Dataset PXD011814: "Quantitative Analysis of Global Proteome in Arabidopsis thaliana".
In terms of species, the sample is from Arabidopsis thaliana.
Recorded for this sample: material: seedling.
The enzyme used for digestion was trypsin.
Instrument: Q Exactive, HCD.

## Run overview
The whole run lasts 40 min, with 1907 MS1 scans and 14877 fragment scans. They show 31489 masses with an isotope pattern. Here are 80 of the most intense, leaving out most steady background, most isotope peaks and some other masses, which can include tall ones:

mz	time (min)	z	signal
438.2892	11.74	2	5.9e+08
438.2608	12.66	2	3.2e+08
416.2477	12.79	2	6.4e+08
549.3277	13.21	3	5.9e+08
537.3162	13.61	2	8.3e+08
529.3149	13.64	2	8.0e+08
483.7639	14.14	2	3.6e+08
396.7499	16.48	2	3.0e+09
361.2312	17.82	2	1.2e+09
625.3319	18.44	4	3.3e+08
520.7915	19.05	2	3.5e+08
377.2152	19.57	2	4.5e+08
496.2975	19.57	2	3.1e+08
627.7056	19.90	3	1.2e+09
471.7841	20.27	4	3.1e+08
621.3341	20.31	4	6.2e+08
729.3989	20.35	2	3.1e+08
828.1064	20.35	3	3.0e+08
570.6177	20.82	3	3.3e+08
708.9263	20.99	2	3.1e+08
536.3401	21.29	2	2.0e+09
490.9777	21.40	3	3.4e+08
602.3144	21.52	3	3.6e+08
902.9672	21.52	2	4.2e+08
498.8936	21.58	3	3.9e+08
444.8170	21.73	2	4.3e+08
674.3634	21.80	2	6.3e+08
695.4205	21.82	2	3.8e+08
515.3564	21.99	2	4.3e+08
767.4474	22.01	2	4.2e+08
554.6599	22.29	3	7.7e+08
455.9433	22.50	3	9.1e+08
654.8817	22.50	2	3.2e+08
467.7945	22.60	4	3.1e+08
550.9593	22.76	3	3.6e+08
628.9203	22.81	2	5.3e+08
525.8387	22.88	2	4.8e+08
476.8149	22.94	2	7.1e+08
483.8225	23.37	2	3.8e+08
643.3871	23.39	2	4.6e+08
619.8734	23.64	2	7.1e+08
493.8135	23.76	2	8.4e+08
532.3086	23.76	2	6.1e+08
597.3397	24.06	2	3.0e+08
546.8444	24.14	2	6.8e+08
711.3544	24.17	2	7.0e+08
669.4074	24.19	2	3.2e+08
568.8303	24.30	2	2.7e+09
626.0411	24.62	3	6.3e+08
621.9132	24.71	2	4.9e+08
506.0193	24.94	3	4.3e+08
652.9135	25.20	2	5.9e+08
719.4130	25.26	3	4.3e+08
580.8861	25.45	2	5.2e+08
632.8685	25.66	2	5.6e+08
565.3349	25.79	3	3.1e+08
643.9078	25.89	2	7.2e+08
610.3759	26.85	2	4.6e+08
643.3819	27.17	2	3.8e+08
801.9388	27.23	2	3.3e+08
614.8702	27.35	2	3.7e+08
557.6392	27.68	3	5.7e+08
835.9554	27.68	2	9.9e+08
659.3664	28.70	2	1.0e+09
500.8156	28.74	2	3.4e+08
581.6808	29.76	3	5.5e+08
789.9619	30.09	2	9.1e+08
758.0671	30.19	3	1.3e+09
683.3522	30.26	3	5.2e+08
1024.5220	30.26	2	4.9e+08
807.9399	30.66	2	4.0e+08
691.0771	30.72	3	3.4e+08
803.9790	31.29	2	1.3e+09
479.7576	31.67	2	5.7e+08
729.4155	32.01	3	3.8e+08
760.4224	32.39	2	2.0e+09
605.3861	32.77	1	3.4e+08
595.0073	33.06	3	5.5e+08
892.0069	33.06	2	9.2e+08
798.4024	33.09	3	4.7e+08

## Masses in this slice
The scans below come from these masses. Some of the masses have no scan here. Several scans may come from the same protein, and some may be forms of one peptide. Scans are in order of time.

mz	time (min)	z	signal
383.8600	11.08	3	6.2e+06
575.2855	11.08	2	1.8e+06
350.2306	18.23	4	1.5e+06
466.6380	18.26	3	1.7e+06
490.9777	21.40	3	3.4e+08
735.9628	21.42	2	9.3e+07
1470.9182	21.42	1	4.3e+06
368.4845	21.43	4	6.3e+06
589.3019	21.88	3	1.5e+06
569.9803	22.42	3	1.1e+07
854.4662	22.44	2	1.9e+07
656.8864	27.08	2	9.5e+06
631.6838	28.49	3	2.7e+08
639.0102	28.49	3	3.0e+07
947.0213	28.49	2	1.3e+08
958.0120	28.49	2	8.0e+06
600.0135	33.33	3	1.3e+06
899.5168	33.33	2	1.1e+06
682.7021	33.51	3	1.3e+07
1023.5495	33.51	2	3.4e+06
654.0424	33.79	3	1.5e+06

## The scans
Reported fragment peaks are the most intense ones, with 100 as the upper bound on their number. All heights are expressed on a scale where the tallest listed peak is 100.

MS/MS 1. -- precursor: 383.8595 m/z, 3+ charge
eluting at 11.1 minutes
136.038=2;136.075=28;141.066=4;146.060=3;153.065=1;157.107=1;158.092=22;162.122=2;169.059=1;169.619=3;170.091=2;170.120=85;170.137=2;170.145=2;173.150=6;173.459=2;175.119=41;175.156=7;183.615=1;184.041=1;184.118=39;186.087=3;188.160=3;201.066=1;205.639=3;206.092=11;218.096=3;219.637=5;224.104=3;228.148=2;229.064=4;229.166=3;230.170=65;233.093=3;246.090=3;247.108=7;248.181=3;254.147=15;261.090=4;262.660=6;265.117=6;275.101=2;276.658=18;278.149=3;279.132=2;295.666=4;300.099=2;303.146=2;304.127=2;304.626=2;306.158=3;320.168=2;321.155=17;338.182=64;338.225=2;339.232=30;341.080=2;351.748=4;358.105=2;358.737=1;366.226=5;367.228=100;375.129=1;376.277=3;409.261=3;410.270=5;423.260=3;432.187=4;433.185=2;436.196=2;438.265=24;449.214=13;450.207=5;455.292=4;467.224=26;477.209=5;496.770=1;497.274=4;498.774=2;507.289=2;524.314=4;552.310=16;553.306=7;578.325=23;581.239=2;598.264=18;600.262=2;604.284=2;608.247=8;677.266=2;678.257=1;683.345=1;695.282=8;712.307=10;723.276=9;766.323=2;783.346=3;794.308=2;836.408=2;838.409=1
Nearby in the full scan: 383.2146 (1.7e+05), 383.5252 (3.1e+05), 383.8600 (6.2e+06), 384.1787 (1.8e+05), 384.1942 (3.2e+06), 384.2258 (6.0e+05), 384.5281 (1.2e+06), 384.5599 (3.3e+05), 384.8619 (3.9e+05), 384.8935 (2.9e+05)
What each peak is: 175.119 is y(1); 338.182 is y(2); 467.224 is y(3); 598.264 is y(4); 712.307 is y(5); 783.346 is y(6); 367.228 is b(1); 184.118 is b(1)^2; 438.265 is b(2); 219.637 is b(2)^2; 552.310 is b(3); 276.658 is b(3)^2; 683.345 is b(4); 157.107 is y(1)-H2O; 158.092 is y(1)-NH3; 321.155 is y(2)-NH3; 449.214 is y(3)-H2O; 581.239 is y(4)-NH3; 695.282 is y(5)-NH3; 766.323 is y(6)-NH3; 339.232 is a(1); 410.270 is a(2); 524.314 is a(3); 186.087 is int AN; 218.096 is int NM-CO; 233.093 is int ME-CO; 246.090 is int NM; 261.090 is int ME; 136.075 is immonium Y; 230.170 is cleaved tag
Top candidate: [TMT6plex]-HANMEYR - almost certain

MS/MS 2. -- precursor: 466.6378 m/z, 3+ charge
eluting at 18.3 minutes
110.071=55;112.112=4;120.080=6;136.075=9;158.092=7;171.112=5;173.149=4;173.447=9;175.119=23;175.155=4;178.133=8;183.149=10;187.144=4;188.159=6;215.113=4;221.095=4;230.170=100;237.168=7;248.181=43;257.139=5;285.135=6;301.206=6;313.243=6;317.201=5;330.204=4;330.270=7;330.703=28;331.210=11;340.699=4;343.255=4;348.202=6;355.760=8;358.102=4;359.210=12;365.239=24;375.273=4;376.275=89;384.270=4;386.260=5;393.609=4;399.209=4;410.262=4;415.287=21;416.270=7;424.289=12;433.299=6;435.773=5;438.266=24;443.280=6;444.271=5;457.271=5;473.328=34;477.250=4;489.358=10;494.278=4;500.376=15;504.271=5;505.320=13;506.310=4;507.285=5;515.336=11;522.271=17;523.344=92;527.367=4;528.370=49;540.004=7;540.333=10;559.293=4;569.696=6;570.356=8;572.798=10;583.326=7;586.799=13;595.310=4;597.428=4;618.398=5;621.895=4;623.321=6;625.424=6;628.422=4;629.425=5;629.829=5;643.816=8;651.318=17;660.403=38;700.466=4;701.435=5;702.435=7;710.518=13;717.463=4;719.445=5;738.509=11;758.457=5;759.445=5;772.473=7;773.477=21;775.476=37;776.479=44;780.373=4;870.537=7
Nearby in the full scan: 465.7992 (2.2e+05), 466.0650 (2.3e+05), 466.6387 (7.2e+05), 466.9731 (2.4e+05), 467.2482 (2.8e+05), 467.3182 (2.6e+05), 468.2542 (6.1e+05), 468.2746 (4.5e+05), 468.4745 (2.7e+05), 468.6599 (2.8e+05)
What each peak is: 376.275 is y(1); 523.344 is y(2); 660.403 is y(3); 330.703 is y(3)^2; 773.477 is y(4); 870.537 is y(5); 435.773 is y(5)^2; 171.112 is b(2); 528.370 is b(3); 625.424 is b(4); 738.509 is b(5); 506.310 is y(2)-NH3; 500.376 is a(3); 597.428 is a(4); 348.202 is int PLH; 110.071 is immonium H; 120.080 is immonium F; 230.170 is cleaved tag
Top candidate: LGK[TMT6plex]PLHFK[TMT6plex] - almost certain

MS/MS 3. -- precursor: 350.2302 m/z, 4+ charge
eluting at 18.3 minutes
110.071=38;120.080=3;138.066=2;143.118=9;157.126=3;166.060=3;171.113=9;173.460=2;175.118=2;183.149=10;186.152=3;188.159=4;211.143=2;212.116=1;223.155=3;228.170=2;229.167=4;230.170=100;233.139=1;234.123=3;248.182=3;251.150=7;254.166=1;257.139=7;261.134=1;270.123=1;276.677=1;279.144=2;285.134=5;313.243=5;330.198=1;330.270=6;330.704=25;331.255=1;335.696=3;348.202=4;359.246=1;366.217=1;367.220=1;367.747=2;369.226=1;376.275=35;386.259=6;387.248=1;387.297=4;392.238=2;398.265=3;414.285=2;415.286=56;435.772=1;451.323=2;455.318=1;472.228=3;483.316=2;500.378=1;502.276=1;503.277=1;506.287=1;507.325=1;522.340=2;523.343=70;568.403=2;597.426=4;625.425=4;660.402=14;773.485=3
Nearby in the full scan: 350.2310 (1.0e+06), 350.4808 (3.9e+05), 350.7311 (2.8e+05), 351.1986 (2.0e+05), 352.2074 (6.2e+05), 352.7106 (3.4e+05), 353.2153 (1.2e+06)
The same neutral mass as scan 2, at another charge and at about the same time. The peaks in common include scan 2's b(2), b(4), y(1), y(2), y(3), y(3)^2, y(4) and y(5)^2.
What each peak is: 376.275 is y(1); 523.343 is y(2); 660.402 is y(3); 330.704 is y(3)^2; 773.485 is y(4); 387.248 is y(4)^2; 435.772 is y(5)^2; 171.113 is b(2); 625.425 is b(4); 359.246 is y(1)-NH3; 143.118 is a(2); 500.378 is a(3); 597.426 is a(4); 183.149 is int PL-CO; 211.143 is int PL; 223.155 is int LH-CO; 251.150 is int LH; 257.139 is int HF-CO; 285.134 is int HF; 348.202 is int PLH; 415.286 is int GK[TMT6plex]; 455.318 is int K[TMT6plex]P; 568.403 is int K[TMT6plex]PL; 110.071 is immonium H; 120.080 is immonium F; 230.170 is cleaved tag
Top candidate: LGK[TMT6plex]PLHFK[TMT6plex] - almost certain

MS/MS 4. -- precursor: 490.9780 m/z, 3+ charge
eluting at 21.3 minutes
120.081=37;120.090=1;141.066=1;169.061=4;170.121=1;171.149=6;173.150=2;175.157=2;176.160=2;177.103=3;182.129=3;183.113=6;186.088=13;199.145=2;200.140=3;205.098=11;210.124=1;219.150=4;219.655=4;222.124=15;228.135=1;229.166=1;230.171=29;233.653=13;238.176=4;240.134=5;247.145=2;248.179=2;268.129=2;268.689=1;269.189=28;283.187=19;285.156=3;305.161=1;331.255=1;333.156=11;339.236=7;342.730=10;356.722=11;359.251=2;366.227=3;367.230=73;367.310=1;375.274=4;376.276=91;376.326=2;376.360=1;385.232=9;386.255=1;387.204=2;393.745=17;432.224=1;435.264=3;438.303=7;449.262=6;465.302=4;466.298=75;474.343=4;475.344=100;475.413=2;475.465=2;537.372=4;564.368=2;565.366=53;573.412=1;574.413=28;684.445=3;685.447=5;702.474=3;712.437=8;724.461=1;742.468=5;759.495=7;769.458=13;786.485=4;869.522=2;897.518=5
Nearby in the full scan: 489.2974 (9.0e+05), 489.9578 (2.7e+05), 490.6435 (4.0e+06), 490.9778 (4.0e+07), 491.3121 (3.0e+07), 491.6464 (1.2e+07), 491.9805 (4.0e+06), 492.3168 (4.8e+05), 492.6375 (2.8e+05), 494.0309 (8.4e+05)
What each peak is: 376.276 is y(1); 475.344 is y(2); 238.176 is y(2)^2; 574.413 is y(3); 702.474 is y(4); 759.495 is y(5); 367.230 is b(1); 466.298 is b(2); 233.653 is b(2)^2; 565.366 is b(3); 283.187 is b(3)^2; 712.437 is b(4); 356.722 is b(4)^2; 769.458 is b(5); 385.232 is b(5)^2; 897.518 is b(6); 449.262 is b(6)^2; 359.251 is y(1)-NH3; 685.447 is y(4)-NH3; 742.468 is y(5)-NH3; 339.236 is a(1); 438.303 is a(2); 537.372 is a(3); 869.522 is a(6); 171.149 is int VV-CO; 177.103 is int FG-CO; 186.088 is int GQ; 199.145 is int VV; 200.140 is int QV-CO; 205.098 is int FG; 219.150 is int VF-CO; 228.135 is int QV; 247.145 is int VF; 285.156 is int GQV; 333.156 is int FGQ; 432.224 is int VFGQ; 120.081 is immonium F; 230.171 is cleaved tag
Top candidate: [TMT6plex]-HVVFGQVVK[TMT6plex] - almost certain

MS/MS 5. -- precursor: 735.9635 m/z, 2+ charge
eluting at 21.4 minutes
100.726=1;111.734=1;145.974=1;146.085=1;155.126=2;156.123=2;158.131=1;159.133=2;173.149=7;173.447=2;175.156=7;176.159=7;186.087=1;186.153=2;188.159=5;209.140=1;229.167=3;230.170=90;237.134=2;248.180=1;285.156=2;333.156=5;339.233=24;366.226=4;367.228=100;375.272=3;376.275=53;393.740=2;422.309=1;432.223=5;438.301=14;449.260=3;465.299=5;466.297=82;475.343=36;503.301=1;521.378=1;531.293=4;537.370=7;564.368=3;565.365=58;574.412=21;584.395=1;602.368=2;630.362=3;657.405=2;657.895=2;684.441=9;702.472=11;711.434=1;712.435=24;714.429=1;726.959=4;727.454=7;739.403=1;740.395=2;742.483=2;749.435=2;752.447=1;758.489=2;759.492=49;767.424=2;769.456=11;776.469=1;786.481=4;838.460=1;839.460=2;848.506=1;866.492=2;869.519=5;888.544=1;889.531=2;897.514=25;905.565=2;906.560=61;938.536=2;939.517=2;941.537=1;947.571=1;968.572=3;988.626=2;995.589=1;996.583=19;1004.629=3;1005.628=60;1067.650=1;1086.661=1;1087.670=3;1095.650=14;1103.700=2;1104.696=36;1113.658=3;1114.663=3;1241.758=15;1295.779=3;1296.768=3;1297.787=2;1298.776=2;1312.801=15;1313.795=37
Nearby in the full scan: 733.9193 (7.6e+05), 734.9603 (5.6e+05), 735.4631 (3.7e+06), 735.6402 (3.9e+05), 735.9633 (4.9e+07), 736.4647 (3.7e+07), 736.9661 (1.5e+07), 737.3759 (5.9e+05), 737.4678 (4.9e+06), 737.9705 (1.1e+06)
Same neutral mass as scan 4, at another charge and at about the same time. Recurring here: scan 4's b(5), b(6), b(6)^2, y(1), y(2), y(3), y(4) and y(5).
What each peak is: 376.275 is y(1); 475.343 is y(2); 574.412 is y(3); 702.472 is y(4); 759.492 is y(5); 906.560 is y(6); 1005.628 is y(7); 1104.696 is y(8); 367.228 is b(1); 466.297 is b(2); 565.365 is b(3); 712.435 is b(4); 769.456 is b(5); 897.514 is b(6); 449.260 is b(6)^2; 996.583 is b(7); 1095.650 is b(8); 889.531 is y(6)-NH3; 1087.670 is y(8)-NH3; 339.233 is a(1); 438.301 is a(2); 537.370 is a(3); 684.441 is a(4); 869.519 is a(6); 1067.650 is a(8); 726.959 is precursor-H2O^2; 727.454 is precursor-NH3^2; 186.087 is int GQ; 285.156 is int GQV; 333.156 is int FGQ; 432.223 is int VFGQ; 230.170 is cleaved tag
Top candidate: [TMT6plex]-HVVFGQVVK[TMT6plex] - almost certain

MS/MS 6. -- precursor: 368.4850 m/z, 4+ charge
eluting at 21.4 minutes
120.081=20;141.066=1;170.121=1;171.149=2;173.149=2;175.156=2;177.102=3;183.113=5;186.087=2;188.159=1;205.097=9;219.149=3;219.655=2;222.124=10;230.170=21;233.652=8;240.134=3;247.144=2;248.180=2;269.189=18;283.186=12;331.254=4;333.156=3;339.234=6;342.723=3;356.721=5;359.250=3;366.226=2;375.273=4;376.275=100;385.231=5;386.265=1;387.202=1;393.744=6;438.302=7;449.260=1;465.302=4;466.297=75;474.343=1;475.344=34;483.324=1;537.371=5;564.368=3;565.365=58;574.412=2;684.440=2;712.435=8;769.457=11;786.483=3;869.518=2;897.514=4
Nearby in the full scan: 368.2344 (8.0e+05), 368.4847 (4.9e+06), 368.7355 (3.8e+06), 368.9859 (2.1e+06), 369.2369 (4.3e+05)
Same neutral mass as scan 4, at another charge and at about the same time. Shared peaks include that scan's b(4)^2, b(5), b(5)^2, b(6), b(6)^2, y(1), y(2) and y(3).
What each peak is: 376.275 is y(1); 475.344 is y(2); 574.412 is y(3); 466.297 is b(2); 233.652 is b(2)^2; 565.365 is b(3); 283.186 is b(3)^2; 712.435 is b(4); 356.721 is b(4)^2; 769.457 is b(5); 385.231 is b(5)^2; 897.514 is b(6); 449.260 is b(6)^2; 359.250 is y(1)-NH3; 339.234 is a(1); 438.302 is a(2); 537.371 is a(3); 684.440 is a(4); 869.518 is a(6); 177.102 is int FG-CO; 186.087 is int GQ; 205.097 is int FG; 219.149 is int VF-CO; 247.144 is int VF; 333.156 is int FGQ; 120.081 is immonium F; 230.170 is cleaved tag
Top candidate: [TMT6plex]-HVVFGQVVK[TMT6plex] - almost certain

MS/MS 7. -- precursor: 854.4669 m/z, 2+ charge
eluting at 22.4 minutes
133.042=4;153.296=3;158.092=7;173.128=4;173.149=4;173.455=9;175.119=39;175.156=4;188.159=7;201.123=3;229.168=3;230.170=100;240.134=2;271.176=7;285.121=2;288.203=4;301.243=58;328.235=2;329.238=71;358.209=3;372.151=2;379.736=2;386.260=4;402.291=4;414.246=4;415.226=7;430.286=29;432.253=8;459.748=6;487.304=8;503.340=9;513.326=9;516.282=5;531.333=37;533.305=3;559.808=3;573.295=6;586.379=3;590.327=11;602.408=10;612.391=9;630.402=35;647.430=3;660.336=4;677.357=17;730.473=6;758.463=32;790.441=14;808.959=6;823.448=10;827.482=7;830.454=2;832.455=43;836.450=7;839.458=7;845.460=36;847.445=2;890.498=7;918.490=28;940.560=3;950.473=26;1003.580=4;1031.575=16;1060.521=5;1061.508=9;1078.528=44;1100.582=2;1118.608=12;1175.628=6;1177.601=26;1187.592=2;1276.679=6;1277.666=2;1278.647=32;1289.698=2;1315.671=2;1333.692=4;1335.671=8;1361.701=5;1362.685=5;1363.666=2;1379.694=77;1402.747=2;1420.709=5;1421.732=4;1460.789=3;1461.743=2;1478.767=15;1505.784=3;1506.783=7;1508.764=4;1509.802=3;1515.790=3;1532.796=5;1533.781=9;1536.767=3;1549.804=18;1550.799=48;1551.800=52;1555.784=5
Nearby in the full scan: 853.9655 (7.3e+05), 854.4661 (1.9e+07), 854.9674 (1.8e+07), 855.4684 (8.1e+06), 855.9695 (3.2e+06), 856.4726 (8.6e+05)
What each peak is: 175.119 is y(1); 288.203 is y(2); 432.253 is y(4); 533.305 is y(5); 590.327 is y(6); 677.357 is y(7); 790.441 is y(8); 950.473 is y(9); 1078.528 is y(10); 1177.601 is y(11); 1278.647 is y(12); 1379.694 is y(13); 329.238 is b(1); 430.286 is b(2); 531.333 is b(3); 630.402 is b(4); 758.463 is b(5); 918.490 is b(6); 1031.575 is b(7); 1118.608 is b(8); 1175.628 is b(9); 1276.679 is b(10); 1333.692 is b(11); 158.092 is y(1)-NH3; 271.176 is y(2)-NH3; 358.209 is y(3)-NH3; 414.246 is y(4)-H2O; 415.226 is y(4)-NH3; 516.282 is y(5)-NH3; 573.295 is y(6)-NH3; 660.336 is y(7)-NH3; 1060.521 is y(10)-H2O; 1061.508 is y(10)-NH3; 513.326 is b(3)-H2O; 612.391 is b(4)-H2O; 1515.790 is b(13)-H2O; 301.243 is a(1); 402.291 is a(2); 503.340 is a(3); 602.408 is a(4); 890.498 is a(6); 1003.580 is a(7); 845.460 is precursor-H2O^2; 173.128 is int TV-CO; 201.123 is int TV; 133.042 is immonium C(cam); 230.170 is cleaved tag
Top candidate: [TMT6plex]-VTTVQC[Carbamidomethyl]LSGTGSLR - almost certain

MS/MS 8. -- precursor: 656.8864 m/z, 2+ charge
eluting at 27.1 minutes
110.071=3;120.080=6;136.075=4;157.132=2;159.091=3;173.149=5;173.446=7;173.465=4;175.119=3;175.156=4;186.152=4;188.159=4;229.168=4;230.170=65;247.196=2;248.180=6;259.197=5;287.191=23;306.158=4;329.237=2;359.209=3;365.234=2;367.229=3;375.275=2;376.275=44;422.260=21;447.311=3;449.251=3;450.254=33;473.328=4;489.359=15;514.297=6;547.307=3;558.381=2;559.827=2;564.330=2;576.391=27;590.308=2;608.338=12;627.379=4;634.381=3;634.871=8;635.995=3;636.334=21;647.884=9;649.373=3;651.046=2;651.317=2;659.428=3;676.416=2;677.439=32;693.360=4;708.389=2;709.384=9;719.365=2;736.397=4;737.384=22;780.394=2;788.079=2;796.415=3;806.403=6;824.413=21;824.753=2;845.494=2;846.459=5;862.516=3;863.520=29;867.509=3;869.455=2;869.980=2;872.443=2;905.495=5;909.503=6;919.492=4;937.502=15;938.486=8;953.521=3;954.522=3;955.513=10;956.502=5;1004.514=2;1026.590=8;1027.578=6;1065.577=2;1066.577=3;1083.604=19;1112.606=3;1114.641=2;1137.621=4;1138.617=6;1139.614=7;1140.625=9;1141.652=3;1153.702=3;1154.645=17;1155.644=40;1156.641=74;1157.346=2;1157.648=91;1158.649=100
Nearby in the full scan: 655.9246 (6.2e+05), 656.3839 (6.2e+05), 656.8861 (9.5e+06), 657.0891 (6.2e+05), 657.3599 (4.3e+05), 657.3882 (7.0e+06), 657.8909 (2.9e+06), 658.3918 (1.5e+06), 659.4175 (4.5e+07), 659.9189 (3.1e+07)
What each peak is: 376.275 is y(1); 489.359 is y(2); 576.391 is y(3); 677.439 is y(4); 863.520 is y(5); 1026.590 is y(6); 287.191 is b(1); 450.254 is b(2); 636.334 is b(3); 737.384 is b(4); 824.413 is b(5); 937.502 is b(6); 558.381 is y(3)-H2O; 659.428 is y(4)-H2O; 719.365 is b(4)-H2O; 806.403 is b(5)-H2O; 919.492 is b(6)-H2O; 259.197 is a(1); 422.260 is a(2); 608.338 is a(3); 709.384 is a(4); 796.415 is a(5); 909.503 is a(6); 647.884 is precursor-H2O^2; 136.075 is immonium Y; 159.091 is immonium W; 230.170 is cleaved tag
Top candidate: [TMT6plex]-GYWTSLK[TMT6plex] - almost certain

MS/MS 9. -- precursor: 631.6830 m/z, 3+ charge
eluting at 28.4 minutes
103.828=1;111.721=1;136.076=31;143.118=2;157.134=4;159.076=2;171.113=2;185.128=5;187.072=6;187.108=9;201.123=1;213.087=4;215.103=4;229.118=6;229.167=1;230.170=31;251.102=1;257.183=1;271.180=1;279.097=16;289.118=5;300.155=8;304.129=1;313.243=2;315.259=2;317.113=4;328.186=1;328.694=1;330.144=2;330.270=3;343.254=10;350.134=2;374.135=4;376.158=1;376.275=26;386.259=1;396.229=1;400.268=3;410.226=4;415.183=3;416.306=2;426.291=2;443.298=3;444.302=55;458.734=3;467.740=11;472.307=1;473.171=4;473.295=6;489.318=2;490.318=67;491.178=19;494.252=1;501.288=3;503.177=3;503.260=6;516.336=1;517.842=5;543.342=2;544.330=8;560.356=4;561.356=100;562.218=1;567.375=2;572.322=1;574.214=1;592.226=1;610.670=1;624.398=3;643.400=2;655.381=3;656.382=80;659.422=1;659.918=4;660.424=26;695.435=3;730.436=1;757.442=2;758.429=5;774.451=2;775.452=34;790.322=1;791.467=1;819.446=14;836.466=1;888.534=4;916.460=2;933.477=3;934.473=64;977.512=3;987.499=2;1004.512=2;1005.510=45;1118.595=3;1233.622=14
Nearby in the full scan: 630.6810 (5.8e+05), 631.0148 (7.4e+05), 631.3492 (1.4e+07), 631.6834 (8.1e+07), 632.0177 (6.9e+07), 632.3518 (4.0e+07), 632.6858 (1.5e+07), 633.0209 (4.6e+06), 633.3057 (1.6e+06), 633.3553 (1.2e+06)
What each peak is: 376.275 is y(1); 490.318 is y(2); 561.356 is y(3); 660.424 is y(4); 775.452 is y(5); 888.534 is y(6); 343.254 is b(1); 444.302 is b(2); 656.382 is b(4); 819.446 is b(5); 934.473 is b(6); 1005.510 is b(7); 1118.595 is b(8); 1233.622 is b(9); 472.307 is y(2)-H2O; 473.295 is y(2)-NH3; 543.342 is y(3)-H2O; 544.330 is y(3)-NH3; 643.400 is y(4)-NH3; 757.442 is y(5)-H2O; 758.429 is y(5)-NH3; 426.291 is b(2)-H2O; 916.460 is b(6)-H2O; 987.499 is b(7)-H2O; 315.259 is a(1); 416.306 is a(2); 977.512 is a(7); 143.118 is int VA-CO; 157.134 is int AL-CO; 159.076 is int DA-CO; 171.113 is int VA; 185.128 is int AL; 187.072 is int DA; 187.108 is int DV-CO; 201.123 is int LD-CO; 213.087 is int PD; 215.103 is int DV; 229.118 is int LD; 251.102 is int DY-CO; 279.097 is int DY; 300.155 is int DAL; 328.186 is int LDV; 350.134 is int YDA; 415.183 is int DALD; 491.178 is int PDYD; 562.218 is int PDYDA; 136.076 is immonium Y; 230.170 is cleaved tag
Top candidate: [TMT6plex]-LTPDYDALDVANK[TMT6plex] - almost certain

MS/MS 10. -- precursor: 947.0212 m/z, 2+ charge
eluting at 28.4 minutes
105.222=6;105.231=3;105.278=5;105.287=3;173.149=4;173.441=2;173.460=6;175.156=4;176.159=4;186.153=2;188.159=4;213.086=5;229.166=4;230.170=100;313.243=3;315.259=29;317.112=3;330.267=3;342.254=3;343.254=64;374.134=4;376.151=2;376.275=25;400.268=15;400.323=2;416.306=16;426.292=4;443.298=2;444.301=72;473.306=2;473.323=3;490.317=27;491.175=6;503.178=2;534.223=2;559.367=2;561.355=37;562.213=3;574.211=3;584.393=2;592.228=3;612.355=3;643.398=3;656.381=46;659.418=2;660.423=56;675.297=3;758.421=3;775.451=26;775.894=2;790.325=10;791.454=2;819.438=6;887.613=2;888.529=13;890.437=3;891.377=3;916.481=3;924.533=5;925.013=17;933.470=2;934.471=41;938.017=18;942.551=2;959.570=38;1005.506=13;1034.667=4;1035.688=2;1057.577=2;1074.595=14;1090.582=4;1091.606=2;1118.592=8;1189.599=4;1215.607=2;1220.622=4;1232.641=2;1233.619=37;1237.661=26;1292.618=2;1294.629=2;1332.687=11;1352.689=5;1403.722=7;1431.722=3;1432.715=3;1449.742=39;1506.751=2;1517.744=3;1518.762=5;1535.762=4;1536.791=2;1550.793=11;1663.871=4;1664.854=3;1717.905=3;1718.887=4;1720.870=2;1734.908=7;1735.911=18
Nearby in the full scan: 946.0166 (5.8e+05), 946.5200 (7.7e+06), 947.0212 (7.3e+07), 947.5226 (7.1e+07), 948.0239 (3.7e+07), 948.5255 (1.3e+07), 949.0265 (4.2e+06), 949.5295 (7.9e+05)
The same neutral mass as scan 9, at another charge and at about the same time. The peaks in common include that scan's b(8), b(9), y(1), y(2), y(3), y(4), y(5) and y(6).
What each peak is: 376.275 is y(1); 490.317 is y(2); 561.355 is y(3); 660.423 is y(4); 775.451 is y(5); 888.529 is y(6); 959.570 is y(7); 1074.595 is y(8); 1237.661 is y(9); 1352.689 is y(10); 1449.742 is y(11); 1550.793 is y(12); 775.894 is y(12)^2; 343.254 is b(1); 444.301 is b(2); 656.381 is b(4); 819.438 is b(5); 934.471 is b(6); 1005.506 is b(7); 1118.592 is b(8); 1233.619 is b(9); 1332.687 is b(10); 1403.722 is b(11); 643.398 is y(4)-NH3; 758.421 is y(5)-NH3; 942.551 is y(7)-NH3; 1057.577 is y(8)-NH3; 1431.722 is y(11)-H2O; 1432.715 is y(11)-NH3; 426.292 is b(2)-H2O; 1215.607 is b(9)-H2O; 315.259 is a(1); 416.306 is a(2); 791.454 is a(5); 938.017 is precursor-H2O^2; 213.086 is int PD; 376.151 is int PDY; 491.175 is int PDYD; 562.213 is int PDYDA; 675.297 is int PDYDAL; 230.170 is cleaved tag
Top candidate: [TMT6plex]-LTPDYDALDVANK[TMT6plex] - almost certain

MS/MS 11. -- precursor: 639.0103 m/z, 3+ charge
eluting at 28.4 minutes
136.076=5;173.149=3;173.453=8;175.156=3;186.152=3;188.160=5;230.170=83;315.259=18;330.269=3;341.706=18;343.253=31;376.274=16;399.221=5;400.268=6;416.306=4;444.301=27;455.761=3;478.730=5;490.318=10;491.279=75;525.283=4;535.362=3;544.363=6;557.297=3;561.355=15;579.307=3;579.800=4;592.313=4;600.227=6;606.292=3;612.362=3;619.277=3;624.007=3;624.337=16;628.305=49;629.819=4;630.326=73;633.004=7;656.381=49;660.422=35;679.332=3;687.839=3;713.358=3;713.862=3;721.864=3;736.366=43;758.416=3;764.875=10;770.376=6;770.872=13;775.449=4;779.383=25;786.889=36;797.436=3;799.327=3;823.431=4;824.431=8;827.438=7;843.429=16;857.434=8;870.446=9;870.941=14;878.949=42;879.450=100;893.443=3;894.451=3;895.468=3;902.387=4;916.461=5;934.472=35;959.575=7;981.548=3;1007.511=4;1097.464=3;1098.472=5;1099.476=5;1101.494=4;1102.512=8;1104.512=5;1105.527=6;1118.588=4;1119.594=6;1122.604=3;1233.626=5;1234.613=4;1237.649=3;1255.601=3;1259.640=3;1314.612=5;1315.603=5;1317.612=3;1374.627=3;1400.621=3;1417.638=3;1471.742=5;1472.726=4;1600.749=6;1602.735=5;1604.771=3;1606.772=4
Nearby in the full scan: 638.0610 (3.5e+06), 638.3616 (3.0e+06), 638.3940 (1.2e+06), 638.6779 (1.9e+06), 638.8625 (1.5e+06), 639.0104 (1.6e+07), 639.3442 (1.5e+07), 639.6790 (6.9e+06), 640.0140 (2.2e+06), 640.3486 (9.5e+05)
Against scan 10, this peptide measures about 21.98 Da heavier. Recurring here: that scan's b(2), b(4), b(6), b(8), y(1), y(2), y(3) and y(4). Shifted by that mass, divided by the ion's charge: that scan's b(9) to 1255.601, y(5) to 797.436, y(7) to 981.548, y(9) to 1259.640, y(12)^2 to 786.889.
What each peak is: 376.274 is y(1); 490.318 is y(2); 561.355 is y(3); 660.422 is y(4); 797.436 is y(5); 399.221 is y(5)^2; 455.761 is y(6)^2; 981.548 is y(7); 491.279 is y(7)^2; 1259.640 is y(9); 630.326 is y(9)^2; 687.839 is y(10)^2; 736.366 is y(11)^2; 786.889 is y(12)^2; 343.253 is b(1); 444.301 is b(2); 656.381 is b(4); 934.472 is b(6); 1118.588 is b(8); 1255.601 is b(9); 679.332 is y(10)-NH3^2; 916.461 is b(6)-H2O; 315.259 is a(1); 416.306 is a(2); 633.004 is precursor-H2O^3; 136.076 is immonium Y; 230.170 is cleaved tag
Top candidate: [TMT6plex]-LTPDYDALDVANK[TMT6plex] plus a sodium ion in place of a proton (+21.982 Da), site not determined - highly likely

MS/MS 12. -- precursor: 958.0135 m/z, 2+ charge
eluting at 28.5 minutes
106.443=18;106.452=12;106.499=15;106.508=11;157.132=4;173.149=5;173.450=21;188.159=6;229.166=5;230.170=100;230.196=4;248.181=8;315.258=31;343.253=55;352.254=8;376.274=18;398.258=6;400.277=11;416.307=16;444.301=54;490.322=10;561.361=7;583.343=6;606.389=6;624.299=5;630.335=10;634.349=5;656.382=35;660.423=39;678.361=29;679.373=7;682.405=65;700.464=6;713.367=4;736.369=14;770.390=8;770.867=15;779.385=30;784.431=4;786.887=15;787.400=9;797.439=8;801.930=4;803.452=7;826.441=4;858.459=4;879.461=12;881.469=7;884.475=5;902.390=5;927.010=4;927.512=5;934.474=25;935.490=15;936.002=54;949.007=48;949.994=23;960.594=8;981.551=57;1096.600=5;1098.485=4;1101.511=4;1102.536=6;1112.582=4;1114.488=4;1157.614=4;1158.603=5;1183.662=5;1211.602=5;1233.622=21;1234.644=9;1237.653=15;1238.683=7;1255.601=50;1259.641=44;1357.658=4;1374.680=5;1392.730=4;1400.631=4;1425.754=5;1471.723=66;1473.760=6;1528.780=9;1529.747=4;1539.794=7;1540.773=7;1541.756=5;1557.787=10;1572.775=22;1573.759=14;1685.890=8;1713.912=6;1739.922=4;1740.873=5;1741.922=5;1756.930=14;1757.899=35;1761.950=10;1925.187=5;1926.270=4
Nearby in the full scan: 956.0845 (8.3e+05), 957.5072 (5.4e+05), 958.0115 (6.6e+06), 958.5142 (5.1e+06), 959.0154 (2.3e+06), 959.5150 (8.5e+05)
Same neutral mass as scan 11, in a different charge state and at about the same time. The peaks in common include that scan's y(3), y(4), y(5), y(7), y(9), y(9)^2, y(11)^2 and y(12)^2.
What each peak is: 376.274 is y(1); 490.322 is y(2); 561.361 is y(3); 660.423 is y(4); 797.439 is y(5); 981.551 is y(7); 1096.600 is y(8); 1259.641 is y(9); 630.335 is y(9)^2; 1374.680 is y(10); 1471.723 is y(11); 736.369 is y(11)^2; 1572.775 is y(12); 786.887 is y(12)^2; 343.253 is b(1); 444.301 is b(2); 656.382 is b(4); 934.474 is b(6); 1255.601 is b(9); 1357.658 is y(10)-NH3; 315.258 is a(1); 416.307 is a(2); 949.007 is precursor-H2O^2; 230.170 is cleaved tag
Top candidate: [TMT6plex]-LTPDYDALDVANK[TMT6plex] + a sodium ion in place of a proton (+21.982 Da) (site open) - highly likely

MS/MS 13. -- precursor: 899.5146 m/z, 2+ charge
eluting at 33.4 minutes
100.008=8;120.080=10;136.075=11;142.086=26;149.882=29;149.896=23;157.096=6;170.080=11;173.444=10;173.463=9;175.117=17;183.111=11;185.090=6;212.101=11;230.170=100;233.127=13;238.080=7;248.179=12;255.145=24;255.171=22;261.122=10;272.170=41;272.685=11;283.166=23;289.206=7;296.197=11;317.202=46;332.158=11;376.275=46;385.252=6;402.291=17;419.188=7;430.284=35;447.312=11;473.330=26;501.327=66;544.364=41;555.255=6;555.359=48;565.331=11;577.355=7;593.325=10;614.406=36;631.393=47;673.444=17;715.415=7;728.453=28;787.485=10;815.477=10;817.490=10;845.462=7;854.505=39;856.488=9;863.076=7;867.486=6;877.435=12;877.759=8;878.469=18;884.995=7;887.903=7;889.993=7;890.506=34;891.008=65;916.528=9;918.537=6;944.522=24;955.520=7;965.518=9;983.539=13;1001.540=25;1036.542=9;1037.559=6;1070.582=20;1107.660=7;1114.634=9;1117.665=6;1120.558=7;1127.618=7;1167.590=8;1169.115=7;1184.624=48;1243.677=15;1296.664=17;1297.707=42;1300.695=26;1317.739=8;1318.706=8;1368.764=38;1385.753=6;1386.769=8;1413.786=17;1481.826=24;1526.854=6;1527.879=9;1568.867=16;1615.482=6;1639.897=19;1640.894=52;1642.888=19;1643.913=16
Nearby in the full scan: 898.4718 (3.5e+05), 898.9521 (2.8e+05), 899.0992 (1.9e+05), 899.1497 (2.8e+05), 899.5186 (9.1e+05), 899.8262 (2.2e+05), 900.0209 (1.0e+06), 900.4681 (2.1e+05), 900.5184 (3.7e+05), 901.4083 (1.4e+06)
What each peak is: 175.117 is y(1); 272.170 is y(2); 385.252 is y(3); 555.359 is y(5); 854.505 is y(8); 983.539 is y(9); 1070.582 is y(10); 1184.624 is y(11); 1297.707 is y(12); 1368.764 is y(13); 1481.826 is y(14); 317.202 is b(1); 430.284 is b(2); 501.327 is b(3); 614.406 is b(4); 728.453 is b(5); 815.477 is b(6); 944.522 is b(7); 1001.540 is b(8); 1114.634 is b(9); 1243.677 is b(10); 1300.695 is b(11); 1413.786 is b(12); 1526.854 is b(13); 255.145 is y(2)-NH3; 1167.590 is y(11)-NH3; 289.206 is a(1); 402.291 is a(2); 473.330 is a(3); 787.485 is a(6); 916.528 is a(7); 890.506 is precursor-H2O^2; 891.008 is precursor-NH3^2; 230.170 is cleaved tag
Top candidate: [TMT6plex]-SLALNSEGLEGLIPR - almost certain

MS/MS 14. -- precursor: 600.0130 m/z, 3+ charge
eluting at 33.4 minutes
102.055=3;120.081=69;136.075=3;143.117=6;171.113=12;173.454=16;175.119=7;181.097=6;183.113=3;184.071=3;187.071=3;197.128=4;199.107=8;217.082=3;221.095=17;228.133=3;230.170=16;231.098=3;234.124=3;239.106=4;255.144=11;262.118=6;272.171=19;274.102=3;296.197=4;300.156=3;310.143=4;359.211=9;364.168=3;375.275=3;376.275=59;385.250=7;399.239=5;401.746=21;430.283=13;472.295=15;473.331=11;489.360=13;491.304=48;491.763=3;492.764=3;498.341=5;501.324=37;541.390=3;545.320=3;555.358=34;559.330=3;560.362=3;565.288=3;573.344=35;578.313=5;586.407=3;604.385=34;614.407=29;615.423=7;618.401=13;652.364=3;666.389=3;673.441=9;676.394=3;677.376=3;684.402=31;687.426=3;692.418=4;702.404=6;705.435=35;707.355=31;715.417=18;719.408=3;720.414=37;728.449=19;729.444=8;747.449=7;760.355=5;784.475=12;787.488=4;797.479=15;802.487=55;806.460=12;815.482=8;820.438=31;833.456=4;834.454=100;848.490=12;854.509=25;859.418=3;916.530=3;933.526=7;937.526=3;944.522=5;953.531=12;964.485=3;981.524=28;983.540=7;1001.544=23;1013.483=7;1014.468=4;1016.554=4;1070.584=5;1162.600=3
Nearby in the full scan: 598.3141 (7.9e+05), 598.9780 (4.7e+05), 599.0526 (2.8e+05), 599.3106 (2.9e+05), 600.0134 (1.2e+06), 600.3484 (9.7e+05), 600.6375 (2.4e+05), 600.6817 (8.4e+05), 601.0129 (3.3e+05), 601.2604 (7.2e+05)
The same neutral mass as scan 13, at another charge and at about the same time. The peaks in common include scan 13's b(8), y(1), y(2), y(3), y(5), y(8), y(9) and y(10).
What each peak is: 175.119 is y(1); 272.171 is y(2); 385.250 is y(3); 498.341 is y(4); 555.358 is y(5); 684.402 is y(6); 797.479 is y(7); 854.509 is y(8); 983.540 is y(9); 1070.584 is y(10); 430.283 is b(2); 501.324 is b(3); 614.407 is b(4); 728.449 is b(5); 815.482 is b(6); 944.522 is b(7); 1001.544 is b(8); 255.144 is y(2)-NH3; 666.389 is y(6)-H2O; 473.331 is a(3); 586.407 is a(4); 787.488 is a(6); 916.530 is a(7); 274.102 is int SEG; 300.156 is int EGL; 102.055 is immonium E; 230.170 is cleaved tag
Top candidate: [TMT6plex]-SLALNSEGLEGLIPR - almost certain

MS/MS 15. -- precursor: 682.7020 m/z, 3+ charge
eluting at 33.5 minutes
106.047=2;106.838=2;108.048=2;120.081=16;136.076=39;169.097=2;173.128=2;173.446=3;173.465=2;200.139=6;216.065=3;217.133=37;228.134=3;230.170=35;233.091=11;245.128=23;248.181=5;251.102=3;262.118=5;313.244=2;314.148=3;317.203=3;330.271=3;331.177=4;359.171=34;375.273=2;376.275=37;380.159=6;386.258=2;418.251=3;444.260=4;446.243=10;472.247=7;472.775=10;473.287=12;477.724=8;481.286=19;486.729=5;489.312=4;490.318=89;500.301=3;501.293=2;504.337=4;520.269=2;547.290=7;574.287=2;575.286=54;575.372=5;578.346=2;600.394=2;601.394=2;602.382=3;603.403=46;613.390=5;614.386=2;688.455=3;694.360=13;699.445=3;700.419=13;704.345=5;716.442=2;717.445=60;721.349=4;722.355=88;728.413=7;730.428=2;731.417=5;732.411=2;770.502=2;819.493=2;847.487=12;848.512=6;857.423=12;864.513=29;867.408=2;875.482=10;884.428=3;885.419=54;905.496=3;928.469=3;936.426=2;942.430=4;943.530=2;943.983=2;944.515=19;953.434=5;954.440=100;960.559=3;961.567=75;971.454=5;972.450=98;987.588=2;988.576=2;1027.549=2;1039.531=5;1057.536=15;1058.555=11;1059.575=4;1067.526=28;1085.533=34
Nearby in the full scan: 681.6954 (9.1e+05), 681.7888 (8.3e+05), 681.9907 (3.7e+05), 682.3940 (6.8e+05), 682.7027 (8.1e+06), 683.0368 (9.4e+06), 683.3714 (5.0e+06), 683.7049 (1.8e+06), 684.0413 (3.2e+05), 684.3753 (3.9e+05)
What each peak is: 376.275 is y(1); 490.318 is y(2); 603.403 is y(3); 717.445 is y(4); 864.513 is y(5); 961.567 is y(6); 481.286 is y(6)^2; 317.203 is b(1); 446.243 is b(2); 575.286 is b(3); 722.355 is b(4); 885.419 is b(5); 972.450 is b(6); 1085.533 is b(7); 473.287 is y(2)-NH3; 700.419 is y(4)-NH3; 847.487 is y(5)-NH3; 472.775 is y(6)-NH3^2; 704.345 is b(4)-H2O; 867.408 is b(5)-H2O; 954.440 is b(6)-H2O; 1067.526 is b(7)-H2O; 418.251 is a(2); 547.290 is a(3); 694.360 is a(4); 857.423 is a(5); 1057.536 is a(7); 200.139 is int NL-CO; 217.133 is int PF-CO; 228.134 is int NL; 233.091 is int YS-H2O; 245.128 is int PF; 251.102 is int YS; 262.118 is int FN; 359.171 is int PFN; 120.081 is immonium F; 136.076 is immonium Y; 230.170 is cleaved tag
Top candidate: [TMT6plex]-SEEFYSLPFNLNK[TMT6plex] - almost certain

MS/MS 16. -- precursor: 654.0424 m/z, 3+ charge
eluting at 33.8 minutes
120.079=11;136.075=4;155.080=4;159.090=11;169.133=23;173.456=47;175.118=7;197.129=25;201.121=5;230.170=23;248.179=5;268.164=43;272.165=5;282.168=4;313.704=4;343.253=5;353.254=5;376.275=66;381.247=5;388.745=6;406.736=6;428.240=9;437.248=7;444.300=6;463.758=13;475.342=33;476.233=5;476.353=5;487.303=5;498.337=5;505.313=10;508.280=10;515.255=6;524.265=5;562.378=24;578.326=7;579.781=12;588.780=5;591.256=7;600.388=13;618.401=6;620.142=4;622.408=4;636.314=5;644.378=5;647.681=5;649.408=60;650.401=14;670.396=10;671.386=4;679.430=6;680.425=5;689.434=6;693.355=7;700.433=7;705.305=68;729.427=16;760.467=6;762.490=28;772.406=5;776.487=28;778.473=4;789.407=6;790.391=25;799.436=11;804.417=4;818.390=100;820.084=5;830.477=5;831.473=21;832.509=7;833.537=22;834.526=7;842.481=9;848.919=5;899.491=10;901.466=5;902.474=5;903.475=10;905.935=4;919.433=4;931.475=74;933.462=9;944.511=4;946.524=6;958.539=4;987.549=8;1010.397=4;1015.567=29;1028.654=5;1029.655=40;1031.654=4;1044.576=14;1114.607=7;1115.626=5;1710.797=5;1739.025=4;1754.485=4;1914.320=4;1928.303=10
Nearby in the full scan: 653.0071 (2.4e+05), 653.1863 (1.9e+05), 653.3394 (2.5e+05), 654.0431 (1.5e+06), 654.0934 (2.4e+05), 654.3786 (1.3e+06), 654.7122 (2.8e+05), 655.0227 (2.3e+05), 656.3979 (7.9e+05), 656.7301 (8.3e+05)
What each peak is: 376.275 is y(1); 475.342 is y(2); 562.378 is y(3); 649.408 is y(4); 762.490 is y(5); 833.537 is y(6); 1029.655 is y(8); 476.233 is b(2); 591.256 is b(3); 705.305 is b(4); 818.390 is b(5); 931.475 is b(6); 790.391 is a(5); 903.475 is a(6); 169.133 is int PV-CO; 197.129 is int PV; 201.121 is int IS; 268.164 is int PVA; 381.247 is int IPVA; 230.170 is cleaved tag
Top candidate: [TMT6plex]-DMDNLIPVAISSVK[TMT6plex] - almost certain
Apparently also in the isolation window: [TMT6plex]-LTAEQTAALAAALEK[TMT6plex] [z=3] - 444.300 is b(2); 505.313 is y(2); 618.401 is y(3); 644.378 is b(4); 689.434 is y(4); 1015.567 is b(8)

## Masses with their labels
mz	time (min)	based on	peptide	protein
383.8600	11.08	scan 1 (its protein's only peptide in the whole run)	[TMT6plex]-HANMEYR	Auxin-responsive protein (A0A7G2DNF5) (rests on one peptide)
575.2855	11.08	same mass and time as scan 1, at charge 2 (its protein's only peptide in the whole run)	[TMT6plex]-HANMEYR	Auxin-responsive protein (A0A7G2DNF5) (rests on one peptide)
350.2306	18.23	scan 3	LGK[TMT6plex]PLHFK[TMT6plex]	CYP18-4
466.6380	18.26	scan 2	LGK[TMT6plex]PLHFK[TMT6plex]	CYP18-4
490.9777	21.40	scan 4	[TMT6plex]-HVVFGQVVK[TMT6plex]	CYP18-4
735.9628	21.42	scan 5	[TMT6plex]-HVVFGQVVK[TMT6plex]	CYP18-4
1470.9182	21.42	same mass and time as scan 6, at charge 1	[TMT6plex]-HVVFGQVVK[TMT6plex]	CYP18-4
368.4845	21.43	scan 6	[TMT6plex]-HVVFGQVVK[TMT6plex]	CYP18-4
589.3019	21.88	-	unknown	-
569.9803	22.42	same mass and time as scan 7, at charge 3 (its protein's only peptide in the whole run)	[TMT6plex]-VTTVQC[Carbamidomethyl]LSGTGSLR	ASP2 (rests on one peptide)
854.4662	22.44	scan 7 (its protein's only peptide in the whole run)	[TMT6plex]-VTTVQC[Carbamidomethyl]LSGTGSLR	ASP2 (rests on one peptide)
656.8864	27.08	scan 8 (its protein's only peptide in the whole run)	[TMT6plex]-GYWTSLK[TMT6plex]	rpl32 (rests on one peptide)
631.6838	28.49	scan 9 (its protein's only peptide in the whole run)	[TMT6plex]-LTPDYDALDVANK[TMT6plex]	RPL23AA (or a close relative) (rests on one peptide)
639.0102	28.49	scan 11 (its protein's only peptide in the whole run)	[TMT6plex]-LTPDYDALDVANK[TMT6plex] plus a sodium ion in place of a proton (+21.982 Da), site not determined	RPL23AA (or a close relative) (rests on one peptide)
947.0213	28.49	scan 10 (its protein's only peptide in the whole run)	[TMT6plex]-LTPDYDALDVANK[TMT6plex]	RPL23AA (or a close relative) (rests on one peptide)
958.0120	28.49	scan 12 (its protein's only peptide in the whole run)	[TMT6plex]-LTPDYDALDVANK[TMT6plex], carrying a sodium ion in place of a proton (+21.982 Da) at an undetermined site	RPL23AA (or a close relative) (rests on one peptide)
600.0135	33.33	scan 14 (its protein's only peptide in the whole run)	[TMT6plex]-SLALNSEGLEGLIPR	Tubulin alpha-6 chain (A0A654EH35) (rests on one peptide)
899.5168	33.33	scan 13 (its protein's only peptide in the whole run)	[TMT6plex]-SLALNSEGLEGLIPR	Tubulin alpha-6 chain (A0A654EH35) (rests on one peptide)
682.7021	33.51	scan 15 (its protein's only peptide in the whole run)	[TMT6plex]-SEEFYSLPFNLNK[TMT6plex]	NAT6 (or a close relative) (rests on one peptide)
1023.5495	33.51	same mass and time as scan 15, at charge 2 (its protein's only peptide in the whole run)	[TMT6plex]-SEEFYSLPFNLNK[TMT6plex]	NAT6 (or a close relative) (rests on one peptide)
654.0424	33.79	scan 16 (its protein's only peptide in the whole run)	[TMT6plex]-DMDNLIPVAISSVK[TMT6plex]	hypothetical protein (A0A7G2F313) (rests on one peptide)

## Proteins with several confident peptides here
- Scans 2, 3, 4, 5 and 6: 2 peptides of Peptidyl-prolyl cis-trans isomerase CYP18-4 (CYP18-4, Q42406). These scans cover residues 49-56 and 133-141 of its 172 residues.